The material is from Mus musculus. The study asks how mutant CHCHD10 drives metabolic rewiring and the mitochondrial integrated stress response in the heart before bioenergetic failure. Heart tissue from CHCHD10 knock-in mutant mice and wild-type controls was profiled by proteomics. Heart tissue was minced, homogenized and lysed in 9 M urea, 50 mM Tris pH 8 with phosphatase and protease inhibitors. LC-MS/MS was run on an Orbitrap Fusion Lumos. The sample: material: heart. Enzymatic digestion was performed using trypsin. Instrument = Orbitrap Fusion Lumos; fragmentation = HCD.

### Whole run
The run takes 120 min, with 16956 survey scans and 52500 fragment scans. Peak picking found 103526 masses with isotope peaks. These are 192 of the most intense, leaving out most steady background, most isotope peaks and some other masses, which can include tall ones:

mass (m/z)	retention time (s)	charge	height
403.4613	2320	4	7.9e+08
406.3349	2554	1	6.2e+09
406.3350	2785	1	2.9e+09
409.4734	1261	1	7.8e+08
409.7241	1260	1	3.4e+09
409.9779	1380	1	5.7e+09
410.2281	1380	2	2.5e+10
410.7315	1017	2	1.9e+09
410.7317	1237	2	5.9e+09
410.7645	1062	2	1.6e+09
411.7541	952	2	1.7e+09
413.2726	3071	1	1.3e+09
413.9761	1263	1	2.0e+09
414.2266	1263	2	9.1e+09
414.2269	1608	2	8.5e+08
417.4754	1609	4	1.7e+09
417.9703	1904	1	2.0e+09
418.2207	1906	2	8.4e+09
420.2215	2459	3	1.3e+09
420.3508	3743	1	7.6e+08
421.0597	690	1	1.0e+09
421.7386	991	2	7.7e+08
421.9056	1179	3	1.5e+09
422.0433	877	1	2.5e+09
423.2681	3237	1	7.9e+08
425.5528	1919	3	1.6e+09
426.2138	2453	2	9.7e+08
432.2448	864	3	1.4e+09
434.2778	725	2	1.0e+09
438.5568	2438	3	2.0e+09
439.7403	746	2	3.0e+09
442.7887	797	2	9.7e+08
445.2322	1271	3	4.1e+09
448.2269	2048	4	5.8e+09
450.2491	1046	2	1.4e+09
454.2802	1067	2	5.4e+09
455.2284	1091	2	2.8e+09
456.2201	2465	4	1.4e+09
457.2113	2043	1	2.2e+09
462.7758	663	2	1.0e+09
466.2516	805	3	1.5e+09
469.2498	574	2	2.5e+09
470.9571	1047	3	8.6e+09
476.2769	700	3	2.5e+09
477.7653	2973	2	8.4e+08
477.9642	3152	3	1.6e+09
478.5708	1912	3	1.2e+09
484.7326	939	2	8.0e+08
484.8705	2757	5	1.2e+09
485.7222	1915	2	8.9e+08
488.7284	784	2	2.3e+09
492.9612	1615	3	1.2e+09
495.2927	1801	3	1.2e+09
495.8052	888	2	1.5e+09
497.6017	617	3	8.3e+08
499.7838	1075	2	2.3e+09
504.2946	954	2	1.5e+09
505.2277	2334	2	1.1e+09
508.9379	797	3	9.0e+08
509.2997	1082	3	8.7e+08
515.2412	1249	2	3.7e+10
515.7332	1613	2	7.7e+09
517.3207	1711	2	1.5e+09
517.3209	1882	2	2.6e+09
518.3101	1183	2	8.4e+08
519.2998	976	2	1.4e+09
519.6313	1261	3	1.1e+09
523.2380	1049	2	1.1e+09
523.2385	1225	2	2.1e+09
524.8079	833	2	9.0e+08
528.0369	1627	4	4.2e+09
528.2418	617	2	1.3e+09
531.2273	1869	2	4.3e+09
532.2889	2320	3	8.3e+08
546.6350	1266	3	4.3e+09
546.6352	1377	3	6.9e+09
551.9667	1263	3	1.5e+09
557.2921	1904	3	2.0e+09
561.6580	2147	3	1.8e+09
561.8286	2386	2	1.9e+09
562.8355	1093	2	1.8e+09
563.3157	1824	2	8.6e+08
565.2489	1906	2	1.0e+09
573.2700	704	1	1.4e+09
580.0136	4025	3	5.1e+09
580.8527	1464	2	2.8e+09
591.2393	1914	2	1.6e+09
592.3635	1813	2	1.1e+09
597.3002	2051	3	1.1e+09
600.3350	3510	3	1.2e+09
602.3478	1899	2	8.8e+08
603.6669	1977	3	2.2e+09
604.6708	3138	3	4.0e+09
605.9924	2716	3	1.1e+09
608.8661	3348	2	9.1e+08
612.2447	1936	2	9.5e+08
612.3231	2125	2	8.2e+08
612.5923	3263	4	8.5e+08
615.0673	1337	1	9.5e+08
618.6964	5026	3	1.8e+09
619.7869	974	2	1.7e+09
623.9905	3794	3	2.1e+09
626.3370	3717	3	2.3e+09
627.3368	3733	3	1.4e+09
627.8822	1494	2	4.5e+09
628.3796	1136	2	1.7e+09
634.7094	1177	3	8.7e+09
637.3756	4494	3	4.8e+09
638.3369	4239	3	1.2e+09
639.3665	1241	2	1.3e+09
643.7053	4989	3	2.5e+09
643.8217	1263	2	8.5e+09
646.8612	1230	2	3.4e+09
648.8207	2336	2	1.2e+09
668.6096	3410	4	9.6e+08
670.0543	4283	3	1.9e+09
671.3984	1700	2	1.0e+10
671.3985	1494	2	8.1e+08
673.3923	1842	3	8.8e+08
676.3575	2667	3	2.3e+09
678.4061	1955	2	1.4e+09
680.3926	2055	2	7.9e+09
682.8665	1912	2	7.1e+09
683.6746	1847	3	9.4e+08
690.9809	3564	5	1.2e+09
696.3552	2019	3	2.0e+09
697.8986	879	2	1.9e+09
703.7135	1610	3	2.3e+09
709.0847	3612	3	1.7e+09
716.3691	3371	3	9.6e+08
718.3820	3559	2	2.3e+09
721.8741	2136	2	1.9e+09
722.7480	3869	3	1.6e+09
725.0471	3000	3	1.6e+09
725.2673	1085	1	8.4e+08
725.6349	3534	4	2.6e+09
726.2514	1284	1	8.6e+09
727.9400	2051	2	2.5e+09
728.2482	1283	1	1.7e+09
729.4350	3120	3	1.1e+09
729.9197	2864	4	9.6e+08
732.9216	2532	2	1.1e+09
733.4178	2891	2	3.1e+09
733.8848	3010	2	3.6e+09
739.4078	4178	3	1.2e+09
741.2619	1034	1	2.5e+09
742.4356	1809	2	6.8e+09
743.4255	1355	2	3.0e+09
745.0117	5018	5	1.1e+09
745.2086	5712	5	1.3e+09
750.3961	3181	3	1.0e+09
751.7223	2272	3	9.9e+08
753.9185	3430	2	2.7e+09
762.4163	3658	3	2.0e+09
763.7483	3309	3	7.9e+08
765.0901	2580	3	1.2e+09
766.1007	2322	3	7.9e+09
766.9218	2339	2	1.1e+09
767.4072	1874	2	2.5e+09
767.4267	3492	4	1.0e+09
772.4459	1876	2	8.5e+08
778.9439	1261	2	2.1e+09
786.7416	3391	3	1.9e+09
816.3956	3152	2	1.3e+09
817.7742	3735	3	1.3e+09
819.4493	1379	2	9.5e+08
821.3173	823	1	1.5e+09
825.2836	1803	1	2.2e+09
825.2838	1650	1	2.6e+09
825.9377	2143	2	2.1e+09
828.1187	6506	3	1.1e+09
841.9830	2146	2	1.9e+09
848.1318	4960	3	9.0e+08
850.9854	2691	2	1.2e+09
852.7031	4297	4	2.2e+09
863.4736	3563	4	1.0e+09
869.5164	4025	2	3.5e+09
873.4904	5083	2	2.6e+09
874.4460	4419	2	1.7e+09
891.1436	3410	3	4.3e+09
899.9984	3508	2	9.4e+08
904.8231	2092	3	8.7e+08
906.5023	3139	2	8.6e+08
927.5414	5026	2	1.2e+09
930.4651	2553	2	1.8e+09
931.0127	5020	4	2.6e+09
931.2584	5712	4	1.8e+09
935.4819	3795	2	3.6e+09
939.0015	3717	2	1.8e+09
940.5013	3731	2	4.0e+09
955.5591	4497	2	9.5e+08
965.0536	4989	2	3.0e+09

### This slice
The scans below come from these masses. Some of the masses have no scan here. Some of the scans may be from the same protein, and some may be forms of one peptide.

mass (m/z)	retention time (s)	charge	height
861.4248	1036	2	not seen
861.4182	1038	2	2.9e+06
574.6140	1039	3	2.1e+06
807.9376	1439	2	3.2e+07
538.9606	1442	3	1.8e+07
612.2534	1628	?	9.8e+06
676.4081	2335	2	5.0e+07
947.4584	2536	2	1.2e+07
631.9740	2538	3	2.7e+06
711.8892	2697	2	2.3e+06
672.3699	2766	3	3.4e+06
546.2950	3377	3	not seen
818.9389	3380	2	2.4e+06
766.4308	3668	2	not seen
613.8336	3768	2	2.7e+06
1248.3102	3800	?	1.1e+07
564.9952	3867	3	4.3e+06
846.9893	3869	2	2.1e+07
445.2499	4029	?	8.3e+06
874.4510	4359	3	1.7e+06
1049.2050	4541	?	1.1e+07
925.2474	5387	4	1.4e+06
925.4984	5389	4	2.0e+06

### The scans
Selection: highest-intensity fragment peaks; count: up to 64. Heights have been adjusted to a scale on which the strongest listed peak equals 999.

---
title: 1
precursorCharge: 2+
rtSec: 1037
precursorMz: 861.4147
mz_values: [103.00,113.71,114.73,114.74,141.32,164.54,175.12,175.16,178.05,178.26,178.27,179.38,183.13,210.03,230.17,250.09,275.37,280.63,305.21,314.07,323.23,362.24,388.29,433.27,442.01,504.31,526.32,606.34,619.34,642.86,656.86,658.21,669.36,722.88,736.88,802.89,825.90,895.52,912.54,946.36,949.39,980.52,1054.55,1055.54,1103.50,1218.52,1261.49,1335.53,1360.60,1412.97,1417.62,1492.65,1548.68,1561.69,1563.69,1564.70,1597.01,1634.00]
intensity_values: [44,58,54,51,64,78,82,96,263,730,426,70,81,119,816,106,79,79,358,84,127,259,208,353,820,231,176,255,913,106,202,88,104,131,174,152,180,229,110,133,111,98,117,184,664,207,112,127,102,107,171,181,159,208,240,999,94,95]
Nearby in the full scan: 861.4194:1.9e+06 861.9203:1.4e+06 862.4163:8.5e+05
Labelled peaks:
ion	m/z
y2	250.09
intact tag	305.21
b1	362.24
b2	433.27
b3	504.31
b5++	526.32
b6++	606.34
b4	619.34
b7++	656.86
b8++	736.88
y6	1103.50
y7	1218.52
y9	1360.60
Suggested sequence: [TMTpro]-GAADK[TMTpro]C[Carbamidomethyl]TC[Carbamidomethyl]C[Carbamidomethyl]A (almost certain)

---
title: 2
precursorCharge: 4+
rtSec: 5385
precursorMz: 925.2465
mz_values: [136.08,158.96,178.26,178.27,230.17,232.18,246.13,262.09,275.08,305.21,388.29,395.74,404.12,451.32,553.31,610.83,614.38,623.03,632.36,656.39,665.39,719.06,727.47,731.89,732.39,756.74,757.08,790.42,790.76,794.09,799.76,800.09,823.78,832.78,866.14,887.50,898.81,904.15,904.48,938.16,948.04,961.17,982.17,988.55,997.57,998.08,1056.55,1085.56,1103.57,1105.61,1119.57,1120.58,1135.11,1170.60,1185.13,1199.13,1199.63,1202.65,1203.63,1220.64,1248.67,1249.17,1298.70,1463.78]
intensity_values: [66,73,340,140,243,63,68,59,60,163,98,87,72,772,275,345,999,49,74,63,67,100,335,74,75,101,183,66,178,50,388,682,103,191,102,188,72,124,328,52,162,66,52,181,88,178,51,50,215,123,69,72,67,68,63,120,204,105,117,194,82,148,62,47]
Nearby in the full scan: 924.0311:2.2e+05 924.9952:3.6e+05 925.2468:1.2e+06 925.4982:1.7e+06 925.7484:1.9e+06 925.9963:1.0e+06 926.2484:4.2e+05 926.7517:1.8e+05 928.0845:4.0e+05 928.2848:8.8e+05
Labelled peaks:
ion	m/z
immonium Y	136.08
internal-TC[Carbamidomethyl]	262.09
internal-C[Carbamidomethyl]N	275.08
intact tag	305.21
b4++	395.74
internal-C[Carbamidomethyl]NE	404.12
y1	451.32
b7++	553.31
b8++	610.83
y2	614.38
b11+++	632.36
b12+++	665.39
y3	727.47
b10++	731.89
b10++ 13C	732.39
b14+++	756.74
b14+++ 13C	757.08
b15+++	799.76
b15+++ 13C	800.09
b16+++	832.78
y4	887.50
b18+++	904.15
b18+++ 13C	904.48
b11++	948.04
y5	988.55
b12++	997.57
b12++ 13C	998.08
y6-H2O	1085.56
y6	1103.57
b7	1105.61
b15++	1199.13
b15++ 13C	1199.63
y7	1202.65
b8	1220.64
b16++	1248.67
b16++ 13C	1249.17
Suggested sequence: [TMTpro]-SRLEVTDDLEK[TMTpro]VC[Carbamidomethyl]NEVVDTC[Carbamidomethyl]LYK[TMTpro] (almost certain)

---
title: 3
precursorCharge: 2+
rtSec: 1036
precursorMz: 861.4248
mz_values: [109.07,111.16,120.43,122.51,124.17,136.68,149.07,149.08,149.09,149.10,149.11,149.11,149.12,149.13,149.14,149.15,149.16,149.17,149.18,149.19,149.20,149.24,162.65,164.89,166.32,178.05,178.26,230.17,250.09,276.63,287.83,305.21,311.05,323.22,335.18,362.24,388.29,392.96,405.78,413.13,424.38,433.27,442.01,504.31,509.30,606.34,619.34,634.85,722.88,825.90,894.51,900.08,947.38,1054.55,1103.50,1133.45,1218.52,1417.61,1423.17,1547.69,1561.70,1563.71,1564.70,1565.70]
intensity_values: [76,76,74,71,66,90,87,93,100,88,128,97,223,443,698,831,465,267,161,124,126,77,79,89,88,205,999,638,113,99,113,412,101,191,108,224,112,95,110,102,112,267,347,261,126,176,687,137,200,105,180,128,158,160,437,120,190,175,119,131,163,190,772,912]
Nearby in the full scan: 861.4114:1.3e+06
The same precursor as scan 1 and at about the same time. The peaks in common include scan 1's b1, b2, b3, b4, b6++, y2, y6 and y7.
Labelled peaks:
ion	m/z
y2	250.09
intact tag	305.21
b1	362.24
b2	433.27
b3	504.31
b6++	606.34
b4	619.34
y6	1103.50
y7	1218.52
Suggested sequence: [TMTpro]-GAADK[TMTpro]C[Carbamidomethyl]TC[Carbamidomethyl]C[Carbamidomethyl]A (highly likely)

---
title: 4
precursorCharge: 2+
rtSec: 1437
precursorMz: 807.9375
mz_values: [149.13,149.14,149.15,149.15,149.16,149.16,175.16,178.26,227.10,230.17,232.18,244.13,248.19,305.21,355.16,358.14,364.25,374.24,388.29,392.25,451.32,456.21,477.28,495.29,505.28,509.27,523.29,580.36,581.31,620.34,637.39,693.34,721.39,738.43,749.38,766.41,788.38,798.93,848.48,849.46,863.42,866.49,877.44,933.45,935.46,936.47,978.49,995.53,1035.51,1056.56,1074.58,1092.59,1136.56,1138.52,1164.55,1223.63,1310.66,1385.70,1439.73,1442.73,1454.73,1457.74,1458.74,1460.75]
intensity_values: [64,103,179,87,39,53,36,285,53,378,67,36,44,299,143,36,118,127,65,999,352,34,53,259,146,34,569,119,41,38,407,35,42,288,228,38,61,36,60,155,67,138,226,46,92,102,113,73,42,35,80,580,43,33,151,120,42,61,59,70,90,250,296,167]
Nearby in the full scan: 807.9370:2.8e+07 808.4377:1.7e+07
Labelled peaks:
ion	m/z
internal-PE	227.10
intact tag	305.21
internal-PEQ	355.16
internal-MPE	358.14
a1	364.25
b1	392.25
y1	451.32
internal-PEQT	456.21
a2	495.29
b2-H2O	505.28
b2	523.29
y2	580.36
b3	620.34
y3	637.39
a4	721.39
y4	738.43
b4	749.38
precursor-H2O++	798.93
y5-H2O	848.48
y5-NH3	849.46
y5	866.49
b5	877.44
b6	978.49
y6	995.53
b7	1035.51
y7-H2O	1074.58
y7	1092.59
a8	1136.56
b8	1164.55
y8	1223.63
Suggested sequence: [TMTpro]-SMPEQTGEK[TMTpro] (almost certain)

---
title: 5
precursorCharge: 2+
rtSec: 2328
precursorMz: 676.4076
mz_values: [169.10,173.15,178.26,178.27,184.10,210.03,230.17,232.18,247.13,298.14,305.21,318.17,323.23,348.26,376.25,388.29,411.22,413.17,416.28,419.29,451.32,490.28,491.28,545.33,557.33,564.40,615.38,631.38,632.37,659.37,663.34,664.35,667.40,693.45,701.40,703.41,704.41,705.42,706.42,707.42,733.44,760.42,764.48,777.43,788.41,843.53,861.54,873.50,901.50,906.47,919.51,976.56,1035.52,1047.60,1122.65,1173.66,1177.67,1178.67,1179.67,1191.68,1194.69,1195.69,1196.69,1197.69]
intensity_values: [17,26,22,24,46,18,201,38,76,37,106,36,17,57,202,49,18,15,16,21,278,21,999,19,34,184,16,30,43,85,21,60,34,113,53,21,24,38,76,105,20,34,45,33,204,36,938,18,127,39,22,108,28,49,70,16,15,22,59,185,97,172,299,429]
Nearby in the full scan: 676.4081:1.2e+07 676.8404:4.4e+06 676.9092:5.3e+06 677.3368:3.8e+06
Labelled peaks:
ion	m/z
internal-PA	169.10
internal-PAE	298.14
intact tag	305.21
a1	348.26
b1	376.25
internal-PAEL	411.22
internal-DPAE	413.17
y1	451.32
b2	491.28
y2	564.40
a4	631.38
b4	659.37
precursor-H2O++	667.40
y3	693.45
a5	760.42
y4	764.48
b5	788.41
y5-H2O	843.53
y5	861.54
a6	873.50
b6	901.50
y6	976.56
Suggested sequence: [TMTpro]-ADPAELK[TMTpro] (almost certain)

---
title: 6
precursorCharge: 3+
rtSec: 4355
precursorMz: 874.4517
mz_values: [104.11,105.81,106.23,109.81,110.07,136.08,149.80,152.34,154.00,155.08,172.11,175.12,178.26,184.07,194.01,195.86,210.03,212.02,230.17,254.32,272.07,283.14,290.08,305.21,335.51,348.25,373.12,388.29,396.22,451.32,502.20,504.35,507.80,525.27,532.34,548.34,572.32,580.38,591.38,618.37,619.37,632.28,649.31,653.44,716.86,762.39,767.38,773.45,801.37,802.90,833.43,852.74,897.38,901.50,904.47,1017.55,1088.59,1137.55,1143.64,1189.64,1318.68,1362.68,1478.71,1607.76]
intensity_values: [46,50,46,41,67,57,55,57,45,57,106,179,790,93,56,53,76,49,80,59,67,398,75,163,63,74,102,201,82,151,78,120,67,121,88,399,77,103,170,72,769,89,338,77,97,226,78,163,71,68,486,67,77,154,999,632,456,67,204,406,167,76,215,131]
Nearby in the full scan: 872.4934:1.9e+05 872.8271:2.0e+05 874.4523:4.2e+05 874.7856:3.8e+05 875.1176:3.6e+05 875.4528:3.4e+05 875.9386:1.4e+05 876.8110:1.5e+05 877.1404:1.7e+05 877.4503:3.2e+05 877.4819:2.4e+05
Labelled peaks:
ion	m/z
internal-PG	155.08
y1	175.12
internal-EC[Carbamidomethyl]-H2O	272.07
internal-PGQ	283.14
internal-EC[Carbamidomethyl]	290.08
intact tag	305.21
internal-PGQL	396.22
internal-K[TMTpro]A	504.35
b7++	507.80
internal-PGQLE	525.27
b2	548.34
b8++	572.32
a3	591.38
b3	619.37
y5-NH3	632.28
y5	649.31
b10++	716.86
y6	762.39
b11++	767.38
b5	773.45
b12++	802.90
y7	833.43
b6	901.50
y8	904.47
y9	1017.55
y10	1088.59
b8	1143.64
y11	1189.64
y12	1318.68
y13	1478.71
y14	1607.76
Suggested sequence: DK[TMTpro]APGQLEC[Carbamidomethyl]ETAIAALNSC[Carbamidomethyl]LR (highly likely)

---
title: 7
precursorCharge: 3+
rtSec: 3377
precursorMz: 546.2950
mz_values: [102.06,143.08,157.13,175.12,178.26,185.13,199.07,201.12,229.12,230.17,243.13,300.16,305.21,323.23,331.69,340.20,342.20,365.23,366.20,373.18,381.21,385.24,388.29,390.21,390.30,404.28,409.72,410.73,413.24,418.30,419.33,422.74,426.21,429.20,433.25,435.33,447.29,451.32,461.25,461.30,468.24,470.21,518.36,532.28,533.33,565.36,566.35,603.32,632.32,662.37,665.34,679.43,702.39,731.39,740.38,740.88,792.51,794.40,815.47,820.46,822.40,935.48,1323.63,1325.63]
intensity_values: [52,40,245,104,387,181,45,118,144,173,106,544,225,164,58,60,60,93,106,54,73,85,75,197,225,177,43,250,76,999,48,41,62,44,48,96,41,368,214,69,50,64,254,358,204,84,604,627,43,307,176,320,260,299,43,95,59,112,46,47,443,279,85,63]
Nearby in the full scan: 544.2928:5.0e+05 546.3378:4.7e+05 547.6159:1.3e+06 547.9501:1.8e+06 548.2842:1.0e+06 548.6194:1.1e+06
Labelled peaks:
ion	m/z
immonium E	102.06
y1	175.12
intact tag	305.21
y4-NH3	373.18
y4	390.21
b1	404.28
y5	461.25
y6	532.28
b2	533.33
y7	603.32
b3	662.37
y8	702.39
a4	794.40
y9	815.47
b4	822.40
b5	935.48
Suggested sequence: [TMTpro]-VEEC[Carbamidomethyl]LVAAAGGTR (almost certain)

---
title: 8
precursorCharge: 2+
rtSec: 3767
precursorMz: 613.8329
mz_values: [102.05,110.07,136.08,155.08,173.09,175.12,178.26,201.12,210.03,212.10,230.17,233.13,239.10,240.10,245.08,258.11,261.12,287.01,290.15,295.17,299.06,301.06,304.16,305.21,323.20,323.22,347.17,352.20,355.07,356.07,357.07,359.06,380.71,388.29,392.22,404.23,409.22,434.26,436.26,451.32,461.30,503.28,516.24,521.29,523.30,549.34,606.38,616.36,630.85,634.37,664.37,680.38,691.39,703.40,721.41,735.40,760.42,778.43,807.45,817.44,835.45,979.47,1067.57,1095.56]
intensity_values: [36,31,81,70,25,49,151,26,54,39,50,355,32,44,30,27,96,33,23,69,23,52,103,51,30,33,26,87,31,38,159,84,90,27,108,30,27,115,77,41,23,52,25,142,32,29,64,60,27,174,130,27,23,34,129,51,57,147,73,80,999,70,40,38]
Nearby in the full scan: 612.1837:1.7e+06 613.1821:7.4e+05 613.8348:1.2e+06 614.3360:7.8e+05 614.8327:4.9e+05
Labelled peaks:
ion	m/z
immonium E	102.05
immonium Y	136.08
internal-GP	155.08
internal-SL	201.12
internal-GGP	212.10
internal-PY-CO	233.13
internal-PY	261.12
y2	295.17
intact tag	305.21
y3	392.22
b1	434.26
b2-H2O	503.28
b2	521.29
a3	606.38
b3-H2O	616.36
b3	634.37
b4-H2O	703.40
b4	721.41
b5-H2O	760.42
b5	778.43
a6	807.45
b6-H2O	817.44
b6	835.45
a8	1067.57
b8	1095.56
Suggested sequence: [TMTpro]-ESLSGGPYL (almost certain)
Apparently also in the isolation window: [TMTpro]-MLDAEDIVNTPK[TMTpro]PDER (4+, m/z 613.58): y1 175.12, y2 304.16, y4 516.24, b2 549.34, b3 664.37, b4 735.40, b6 979.47

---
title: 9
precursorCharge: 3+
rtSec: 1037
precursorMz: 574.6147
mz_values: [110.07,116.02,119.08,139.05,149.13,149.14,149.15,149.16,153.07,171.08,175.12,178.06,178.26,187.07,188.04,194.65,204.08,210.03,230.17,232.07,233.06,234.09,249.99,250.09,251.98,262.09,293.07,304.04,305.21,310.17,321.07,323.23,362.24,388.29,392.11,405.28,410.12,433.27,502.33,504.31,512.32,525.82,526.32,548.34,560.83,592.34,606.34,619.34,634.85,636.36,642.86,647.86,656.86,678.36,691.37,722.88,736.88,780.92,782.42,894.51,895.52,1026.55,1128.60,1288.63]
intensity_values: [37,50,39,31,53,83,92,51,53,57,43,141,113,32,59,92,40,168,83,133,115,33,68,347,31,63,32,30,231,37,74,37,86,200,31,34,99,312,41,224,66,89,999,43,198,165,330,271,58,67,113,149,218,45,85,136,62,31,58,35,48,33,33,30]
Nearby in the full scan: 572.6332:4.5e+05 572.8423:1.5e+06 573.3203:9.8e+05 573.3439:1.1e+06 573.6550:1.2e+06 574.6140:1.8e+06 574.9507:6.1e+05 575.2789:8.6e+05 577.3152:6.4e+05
Same neutral mass as scan 1, in a different charge state and at about the same time. The peaks in common include that scan's b2, b3, b4, b5++, b6++, b7++, b8++ and y2.
Labelled peaks:
ion	m/z
internal-AD	187.07
y2-H2O	232.07
internal-C[Carbamidomethyl]T-CO	234.09
y2	250.09
internal-C[Carbamidomethyl]T	262.09
internal-C[Carbamidomethyl]C[Carbamidomethyl]-CO	293.07
intact tag	305.21
internal-C[Carbamidomethyl]C[Carbamidomethyl]	321.07
b1	362.24
y3-H2O	392.11
a2	405.28
y3	410.12
b2	433.27
b3	504.31
b5++	526.32
internal-DK[TMTpro]	548.34
b6++	606.34
b4	619.34
b7-H2O++	647.86
b7++	656.86
b8++	736.88
Suggested sequence: [TMTpro]-GAADK[TMTpro]C[Carbamidomethyl]TC[Carbamidomethyl]C[Carbamidomethyl]A (almost certain)

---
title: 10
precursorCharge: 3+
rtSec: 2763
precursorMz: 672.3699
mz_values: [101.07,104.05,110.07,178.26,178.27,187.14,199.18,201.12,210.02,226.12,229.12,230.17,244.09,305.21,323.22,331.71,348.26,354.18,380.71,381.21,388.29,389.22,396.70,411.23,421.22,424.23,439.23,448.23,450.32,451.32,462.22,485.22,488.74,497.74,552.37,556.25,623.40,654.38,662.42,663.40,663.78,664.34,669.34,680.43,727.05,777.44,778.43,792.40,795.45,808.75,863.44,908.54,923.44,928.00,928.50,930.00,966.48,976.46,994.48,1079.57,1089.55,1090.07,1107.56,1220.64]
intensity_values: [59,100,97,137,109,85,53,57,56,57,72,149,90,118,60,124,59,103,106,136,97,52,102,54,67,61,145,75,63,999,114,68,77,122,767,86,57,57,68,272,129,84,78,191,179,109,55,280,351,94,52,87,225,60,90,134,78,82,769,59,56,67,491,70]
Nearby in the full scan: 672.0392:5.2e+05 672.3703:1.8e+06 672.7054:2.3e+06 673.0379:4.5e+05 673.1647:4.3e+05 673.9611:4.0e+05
Labelled peaks:
ion	m/z
immonium Q	101.07
immonium M	104.05
immonium H	110.07
a2	187.14
internal-LS	201.12
internal-PQ	226.12
internal-LD	229.12
internal-DQ	244.09
intact tag	305.21
y3-H2O++	331.71
internal-PQQ	354.18
y4-H2O++	389.22
b7++	396.70
a4	411.23
b4-H2O	421.22
b4	439.23
y1	451.32
b8++	462.22
internal-PQQM	485.22
b9-H2O++	488.74
b9++	497.74
y2	552.37
internal-PQQMA	556.25
y3-H2O	662.42
y3-NH3	663.40
b6	664.34
internal-PQQMAL	669.34
y3	680.43
y4-H2O	777.44
y4-NH3	778.43
b7	792.40
y4	795.45
y5	908.54
b8	923.44
a9	966.48
b9-H2O	976.46
b9	994.48
a10	1079.57
b10-H2O	1089.55
b10	1107.56
b11	1220.64
Suggested sequence: TLSHPQQMALLDQTK[TMTpro] (almost certain)

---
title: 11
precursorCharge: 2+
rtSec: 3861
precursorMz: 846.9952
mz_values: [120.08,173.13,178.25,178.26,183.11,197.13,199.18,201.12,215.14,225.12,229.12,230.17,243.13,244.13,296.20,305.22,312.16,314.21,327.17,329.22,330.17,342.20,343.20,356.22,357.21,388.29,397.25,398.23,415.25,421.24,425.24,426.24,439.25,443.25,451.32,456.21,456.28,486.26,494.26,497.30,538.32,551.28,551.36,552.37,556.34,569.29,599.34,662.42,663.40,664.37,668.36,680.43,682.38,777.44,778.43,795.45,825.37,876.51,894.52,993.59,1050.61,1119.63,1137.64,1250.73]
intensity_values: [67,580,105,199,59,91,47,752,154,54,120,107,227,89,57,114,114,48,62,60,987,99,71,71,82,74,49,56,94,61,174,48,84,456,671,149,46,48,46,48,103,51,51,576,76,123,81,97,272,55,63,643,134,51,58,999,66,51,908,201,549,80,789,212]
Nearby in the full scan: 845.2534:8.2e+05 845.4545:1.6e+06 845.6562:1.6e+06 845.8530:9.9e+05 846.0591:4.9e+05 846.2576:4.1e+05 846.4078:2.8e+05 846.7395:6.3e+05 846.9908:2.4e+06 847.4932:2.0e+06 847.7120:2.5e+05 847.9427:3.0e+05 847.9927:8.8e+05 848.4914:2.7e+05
Labelled peaks:
ion	m/z
a2	173.13
b2-H2O	183.11
b2	201.12
internal-EL-CO	215.14
internal-EL-H2O	225.12
internal-VE	229.12
internal-EL	243.13
internal-SGV	244.13
internal-LLS-H2O	296.20
intact tag	305.22
b3-H2O	312.16
internal-LLS	314.21
b3	330.17
internal-VEL	342.20
internal-SGVV	343.20
internal-ELL	356.22
internal-LSGV	357.21
a4	415.25
b4-H2O	425.24
b4	443.25
y1	451.32
y6++	497.30
b5-H2O	538.32
y2	552.37
b5	556.34
y3-H2O	662.42
y3-NH3	663.40
y3	680.43
b7-H2O	682.38
y4-H2O	777.44
y4-NH3	778.43
y4	795.45
y5-H2O	876.51
y5	894.52
y6	993.59
y7	1050.61
y8-H2O	1119.63
y8	1137.64
y9	1250.73
Suggested sequence: TVELLSGVVDQTK[TMTpro] (highly likely)

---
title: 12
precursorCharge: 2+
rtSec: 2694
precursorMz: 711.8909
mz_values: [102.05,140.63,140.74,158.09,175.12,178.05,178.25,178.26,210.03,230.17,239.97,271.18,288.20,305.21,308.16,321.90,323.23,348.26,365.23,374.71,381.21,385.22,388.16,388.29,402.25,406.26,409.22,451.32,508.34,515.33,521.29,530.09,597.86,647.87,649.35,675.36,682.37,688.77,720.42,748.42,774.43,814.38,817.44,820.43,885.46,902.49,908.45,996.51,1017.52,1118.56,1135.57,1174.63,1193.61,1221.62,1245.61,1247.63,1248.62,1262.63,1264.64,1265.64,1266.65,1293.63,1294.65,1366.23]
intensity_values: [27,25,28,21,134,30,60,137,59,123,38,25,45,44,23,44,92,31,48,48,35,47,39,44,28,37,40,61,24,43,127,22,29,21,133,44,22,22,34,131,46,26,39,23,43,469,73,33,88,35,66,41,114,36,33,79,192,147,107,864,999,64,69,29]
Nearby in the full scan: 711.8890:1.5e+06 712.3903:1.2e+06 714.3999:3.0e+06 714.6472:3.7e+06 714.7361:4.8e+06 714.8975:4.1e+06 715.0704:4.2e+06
Labelled peaks:
ion	m/z
y1-NH3	158.09
y1	175.12
y2-NH3	271.18
y2	288.20
intact tag	305.21
y3-NH3	385.22
internal-QVC[Carbamidomethyl]	388.16
y3	402.25
b1	406.26
y4	515.33
b2	521.29
b3	649.35
y5	675.36
a4	720.42
b4	748.42
y6	774.43
y7-NH3	885.46
y7	902.49
b5	908.45
y8	1017.52
b7	1135.57
Suggested sequence: [TMTpro]-TDQVC[Carbamidomethyl]INLR (almost certain)

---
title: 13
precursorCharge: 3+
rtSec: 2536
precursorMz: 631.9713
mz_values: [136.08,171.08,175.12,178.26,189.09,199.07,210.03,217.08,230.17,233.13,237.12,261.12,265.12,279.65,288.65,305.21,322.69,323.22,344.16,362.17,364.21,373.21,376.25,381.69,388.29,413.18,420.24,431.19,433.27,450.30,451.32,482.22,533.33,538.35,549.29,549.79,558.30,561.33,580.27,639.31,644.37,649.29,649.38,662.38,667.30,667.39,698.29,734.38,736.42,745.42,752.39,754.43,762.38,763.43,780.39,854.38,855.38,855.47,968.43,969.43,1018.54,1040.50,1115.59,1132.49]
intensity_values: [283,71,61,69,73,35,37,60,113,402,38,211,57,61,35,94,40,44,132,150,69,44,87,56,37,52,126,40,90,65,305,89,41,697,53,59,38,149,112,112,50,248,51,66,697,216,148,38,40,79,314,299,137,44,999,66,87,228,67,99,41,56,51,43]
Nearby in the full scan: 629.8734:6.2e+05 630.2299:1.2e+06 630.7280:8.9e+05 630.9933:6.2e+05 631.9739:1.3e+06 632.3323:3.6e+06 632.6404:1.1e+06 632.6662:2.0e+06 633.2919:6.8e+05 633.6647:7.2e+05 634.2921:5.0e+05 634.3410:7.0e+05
Labelled peaks:
ion	m/z
immonium Y	136.08
y1	175.12
intact tag	305.21
b1	376.25
b2	433.27
y3	482.22
a3	533.33
b3	561.33
b4-H2O	644.37
b4	662.38
y5	698.29
b5-H2O	745.42
b5	763.43
y7	854.38
y8	968.43
Suggested sequence: [TMTpro]-AGQTTYNGVTDC[Carbamidomethyl]FR (highly likely)
Apparently also in the isolation window: [TMTpro]-DC[Carbamidomethyl]SLPYTSESK[TMTpro] (3+, m/z 632.33): y1 451.32, y2 538.35, b2 580.27, b3 667.30, y3 667.39, y4 754.43, b4 780.39, y5 855.47, y6 1018.54, b6 1040.50, y7 1115.59

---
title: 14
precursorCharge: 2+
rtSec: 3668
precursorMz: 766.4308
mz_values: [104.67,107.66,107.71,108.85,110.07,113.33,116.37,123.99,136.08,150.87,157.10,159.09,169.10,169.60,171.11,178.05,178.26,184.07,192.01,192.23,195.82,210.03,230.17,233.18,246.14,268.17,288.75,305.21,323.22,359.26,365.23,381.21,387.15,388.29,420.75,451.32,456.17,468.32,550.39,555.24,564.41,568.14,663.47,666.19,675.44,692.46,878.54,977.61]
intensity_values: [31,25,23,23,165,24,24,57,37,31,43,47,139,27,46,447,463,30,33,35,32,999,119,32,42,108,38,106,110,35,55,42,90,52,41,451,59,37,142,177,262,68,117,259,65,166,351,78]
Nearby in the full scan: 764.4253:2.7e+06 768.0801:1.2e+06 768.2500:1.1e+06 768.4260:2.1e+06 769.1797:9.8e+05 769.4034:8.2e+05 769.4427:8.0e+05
Labelled peaks:
ion	m/z
b2	157.10
immonium W	159.09
internal-PAV	268.17
intact tag	305.21
b4	387.15
y1	451.32
b6	555.24
y2	564.41
y3-NH3	675.44
y3	692.46
y4	878.54
y5	977.61
Suggested sequence: VGDDPAVWQLK[TMTpro] (highly likely)

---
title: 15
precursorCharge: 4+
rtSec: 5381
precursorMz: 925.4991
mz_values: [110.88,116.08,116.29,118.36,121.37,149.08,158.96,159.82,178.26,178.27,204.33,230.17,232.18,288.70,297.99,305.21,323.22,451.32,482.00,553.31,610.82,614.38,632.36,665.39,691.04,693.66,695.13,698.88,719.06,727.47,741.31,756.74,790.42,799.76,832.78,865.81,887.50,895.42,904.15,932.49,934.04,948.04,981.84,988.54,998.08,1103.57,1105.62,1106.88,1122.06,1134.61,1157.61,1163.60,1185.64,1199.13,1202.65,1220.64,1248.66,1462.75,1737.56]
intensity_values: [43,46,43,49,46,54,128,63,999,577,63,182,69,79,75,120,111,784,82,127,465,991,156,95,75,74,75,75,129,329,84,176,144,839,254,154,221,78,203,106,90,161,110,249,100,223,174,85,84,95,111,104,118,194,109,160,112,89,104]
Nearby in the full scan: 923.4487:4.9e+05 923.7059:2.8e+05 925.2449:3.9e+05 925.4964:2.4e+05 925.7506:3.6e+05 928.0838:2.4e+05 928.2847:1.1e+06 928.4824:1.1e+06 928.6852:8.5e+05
Labelled peaks:
ion	m/z
intact tag	305.21
y1	451.32
b7++	553.31
b8++	610.82
y2	614.38
b11+++	632.36
b12+++	665.39
y3	727.47
b14+++	756.74
b15+++	799.76
b16+++	832.78
b17+++	865.81
y4	887.50
b18+++	904.15
b11++	948.04
y5	988.54
y6	1103.57
b7	1105.62
b14++	1134.61
y7-NH3	1185.64
b15++	1199.13
y7	1202.65
b8	1220.64
b16++	1248.66
b10	1462.75
Suggested sequence: [TMTpro]-SRLEVTDDLEK[TMTpro]VC[Carbamidomethyl]NEVVDTC[Carbamidomethyl]LYK[TMTpro] picked at isotope +1 (almost certain)

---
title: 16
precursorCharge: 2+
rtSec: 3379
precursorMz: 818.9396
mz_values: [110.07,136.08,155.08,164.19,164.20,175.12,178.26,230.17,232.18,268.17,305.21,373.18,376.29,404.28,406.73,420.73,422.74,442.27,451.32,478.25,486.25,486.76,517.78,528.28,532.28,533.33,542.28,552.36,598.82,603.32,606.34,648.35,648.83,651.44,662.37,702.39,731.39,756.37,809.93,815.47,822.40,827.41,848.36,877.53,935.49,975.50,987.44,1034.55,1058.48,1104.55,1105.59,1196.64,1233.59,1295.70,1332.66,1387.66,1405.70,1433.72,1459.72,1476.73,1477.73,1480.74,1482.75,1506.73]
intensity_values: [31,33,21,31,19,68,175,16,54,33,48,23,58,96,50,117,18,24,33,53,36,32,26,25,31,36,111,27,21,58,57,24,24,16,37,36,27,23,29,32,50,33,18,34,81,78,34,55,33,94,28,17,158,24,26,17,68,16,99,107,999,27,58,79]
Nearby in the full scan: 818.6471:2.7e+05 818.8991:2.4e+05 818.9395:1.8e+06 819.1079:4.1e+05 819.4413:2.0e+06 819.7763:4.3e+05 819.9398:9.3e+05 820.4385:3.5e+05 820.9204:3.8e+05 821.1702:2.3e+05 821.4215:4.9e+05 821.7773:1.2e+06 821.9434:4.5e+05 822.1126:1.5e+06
Same neutral mass as scan 7, at another charge and at about the same time. Recurring here: that scan's b3, b4, b5, y1, y6, y7, y8 and y9.
Labelled peaks:
ion	m/z
y1	175.12
intact tag	305.21
y4-NH3	373.18
a1	376.29
b1	404.28
y6	532.28
b2	533.33
y7	603.32
b3	662.37
y8	702.39
precursor-H2O++	809.93
y9	815.47
b4	822.40
b5	935.49
y10	975.50
b6	1034.55
y11	1104.55
b7	1105.59
y12	1233.59
Suggested sequence: [TMTpro]-VEEC[Carbamidomethyl]LVAAAGGTR (almost certain)

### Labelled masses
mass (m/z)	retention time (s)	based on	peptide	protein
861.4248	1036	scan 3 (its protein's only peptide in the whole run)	[TMTpro]-GAADK[TMTpro]C[Carbamidomethyl]TC[Carbamidomethyl]C[Carbamidomethyl]A	Mt1 (rests on one peptide)
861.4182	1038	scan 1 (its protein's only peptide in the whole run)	[TMTpro]-GAADK[TMTpro]C[Carbamidomethyl]TC[Carbamidomethyl]C[Carbamidomethyl]A	Mt1 (rests on one peptide)
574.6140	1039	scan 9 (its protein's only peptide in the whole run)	[TMTpro]-GAADK[TMTpro]C[Carbamidomethyl]TC[Carbamidomethyl]C[Carbamidomethyl]A	Mt1 (rests on one peptide)
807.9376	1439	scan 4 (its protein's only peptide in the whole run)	[TMTpro]-SMPEQTGEK[TMTpro]	Rpl30 (rests on one peptide)
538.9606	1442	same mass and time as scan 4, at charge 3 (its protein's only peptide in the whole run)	[TMTpro]-SMPEQTGEK[TMTpro]	Rpl30 (rests on one peptide)
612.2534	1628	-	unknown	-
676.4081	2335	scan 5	[TMTpro]-ADPAELK[TMTpro]	Slc25a13
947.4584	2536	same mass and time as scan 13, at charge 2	[TMTpro]-AGQTTYNGVTDC[Carbamidomethyl]FR	Slc25a13
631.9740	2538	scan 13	[TMTpro]-AGQTTYNGVTDC[Carbamidomethyl]FR	Slc25a13
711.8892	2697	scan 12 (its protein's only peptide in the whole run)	[TMTpro]-TDQVC[Carbamidomethyl]INLR	Efemp1 (rests on one peptide)
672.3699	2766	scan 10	TLSHPQQMALLDQTK[TMTpro]	Tln1
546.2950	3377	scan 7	[TMTpro]-VEEC[Carbamidomethyl]LVAAAGGTR	Slc25a13
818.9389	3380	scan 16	[TMTpro]-VEEC[Carbamidomethyl]LVAAAGGTR	Slc25a13
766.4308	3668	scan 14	VGDDPAVWQLK[TMTpro]	Tln1
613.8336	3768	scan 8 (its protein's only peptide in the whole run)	[TMTpro]-ESLSGGPYL	Naa38 (rests on one peptide)
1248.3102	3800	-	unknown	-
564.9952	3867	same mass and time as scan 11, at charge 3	TVELLSGVVDQTK[TMTpro]	Slc25a13
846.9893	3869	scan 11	TVELLSGVVDQTK[TMTpro]	Slc25a13
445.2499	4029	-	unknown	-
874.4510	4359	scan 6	DK[TMTpro]APGQLEC[Carbamidomethyl]ETAIAALNSC[Carbamidomethyl]LR	Tln1
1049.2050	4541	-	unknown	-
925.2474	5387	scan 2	[TMTpro]-SRLEVTDDLEK[TMTpro]VC[Carbamidomethyl]NEVVDTC[Carbamidomethyl]LYK[TMTpro]	Ppm1a
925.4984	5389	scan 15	[TMTpro]-SRLEVTDDLEK[TMTpro]VC[Carbamidomethyl]NEVVDTC[Carbamidomethyl]LYK[TMTpro] picked at isotope +1	Ppm1a

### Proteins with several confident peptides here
- Scans 5, 7, 11, 13 and 16: 4 peptides of Electrogenic aspartate/glutamate antiporter SLC25A13, mitochondrial (Slc25a13, Q9QXX4). These scans cover residues 12-18, 57-69, 199-211 and 555-568 of its 676 residues.
- Scans 6, 10 and 14: 3 peptides of Talin-1 (Tln1, P26039). These scans cover residues 1653-1673, 1752-1766 and 2105-2115 of its 2541 residues.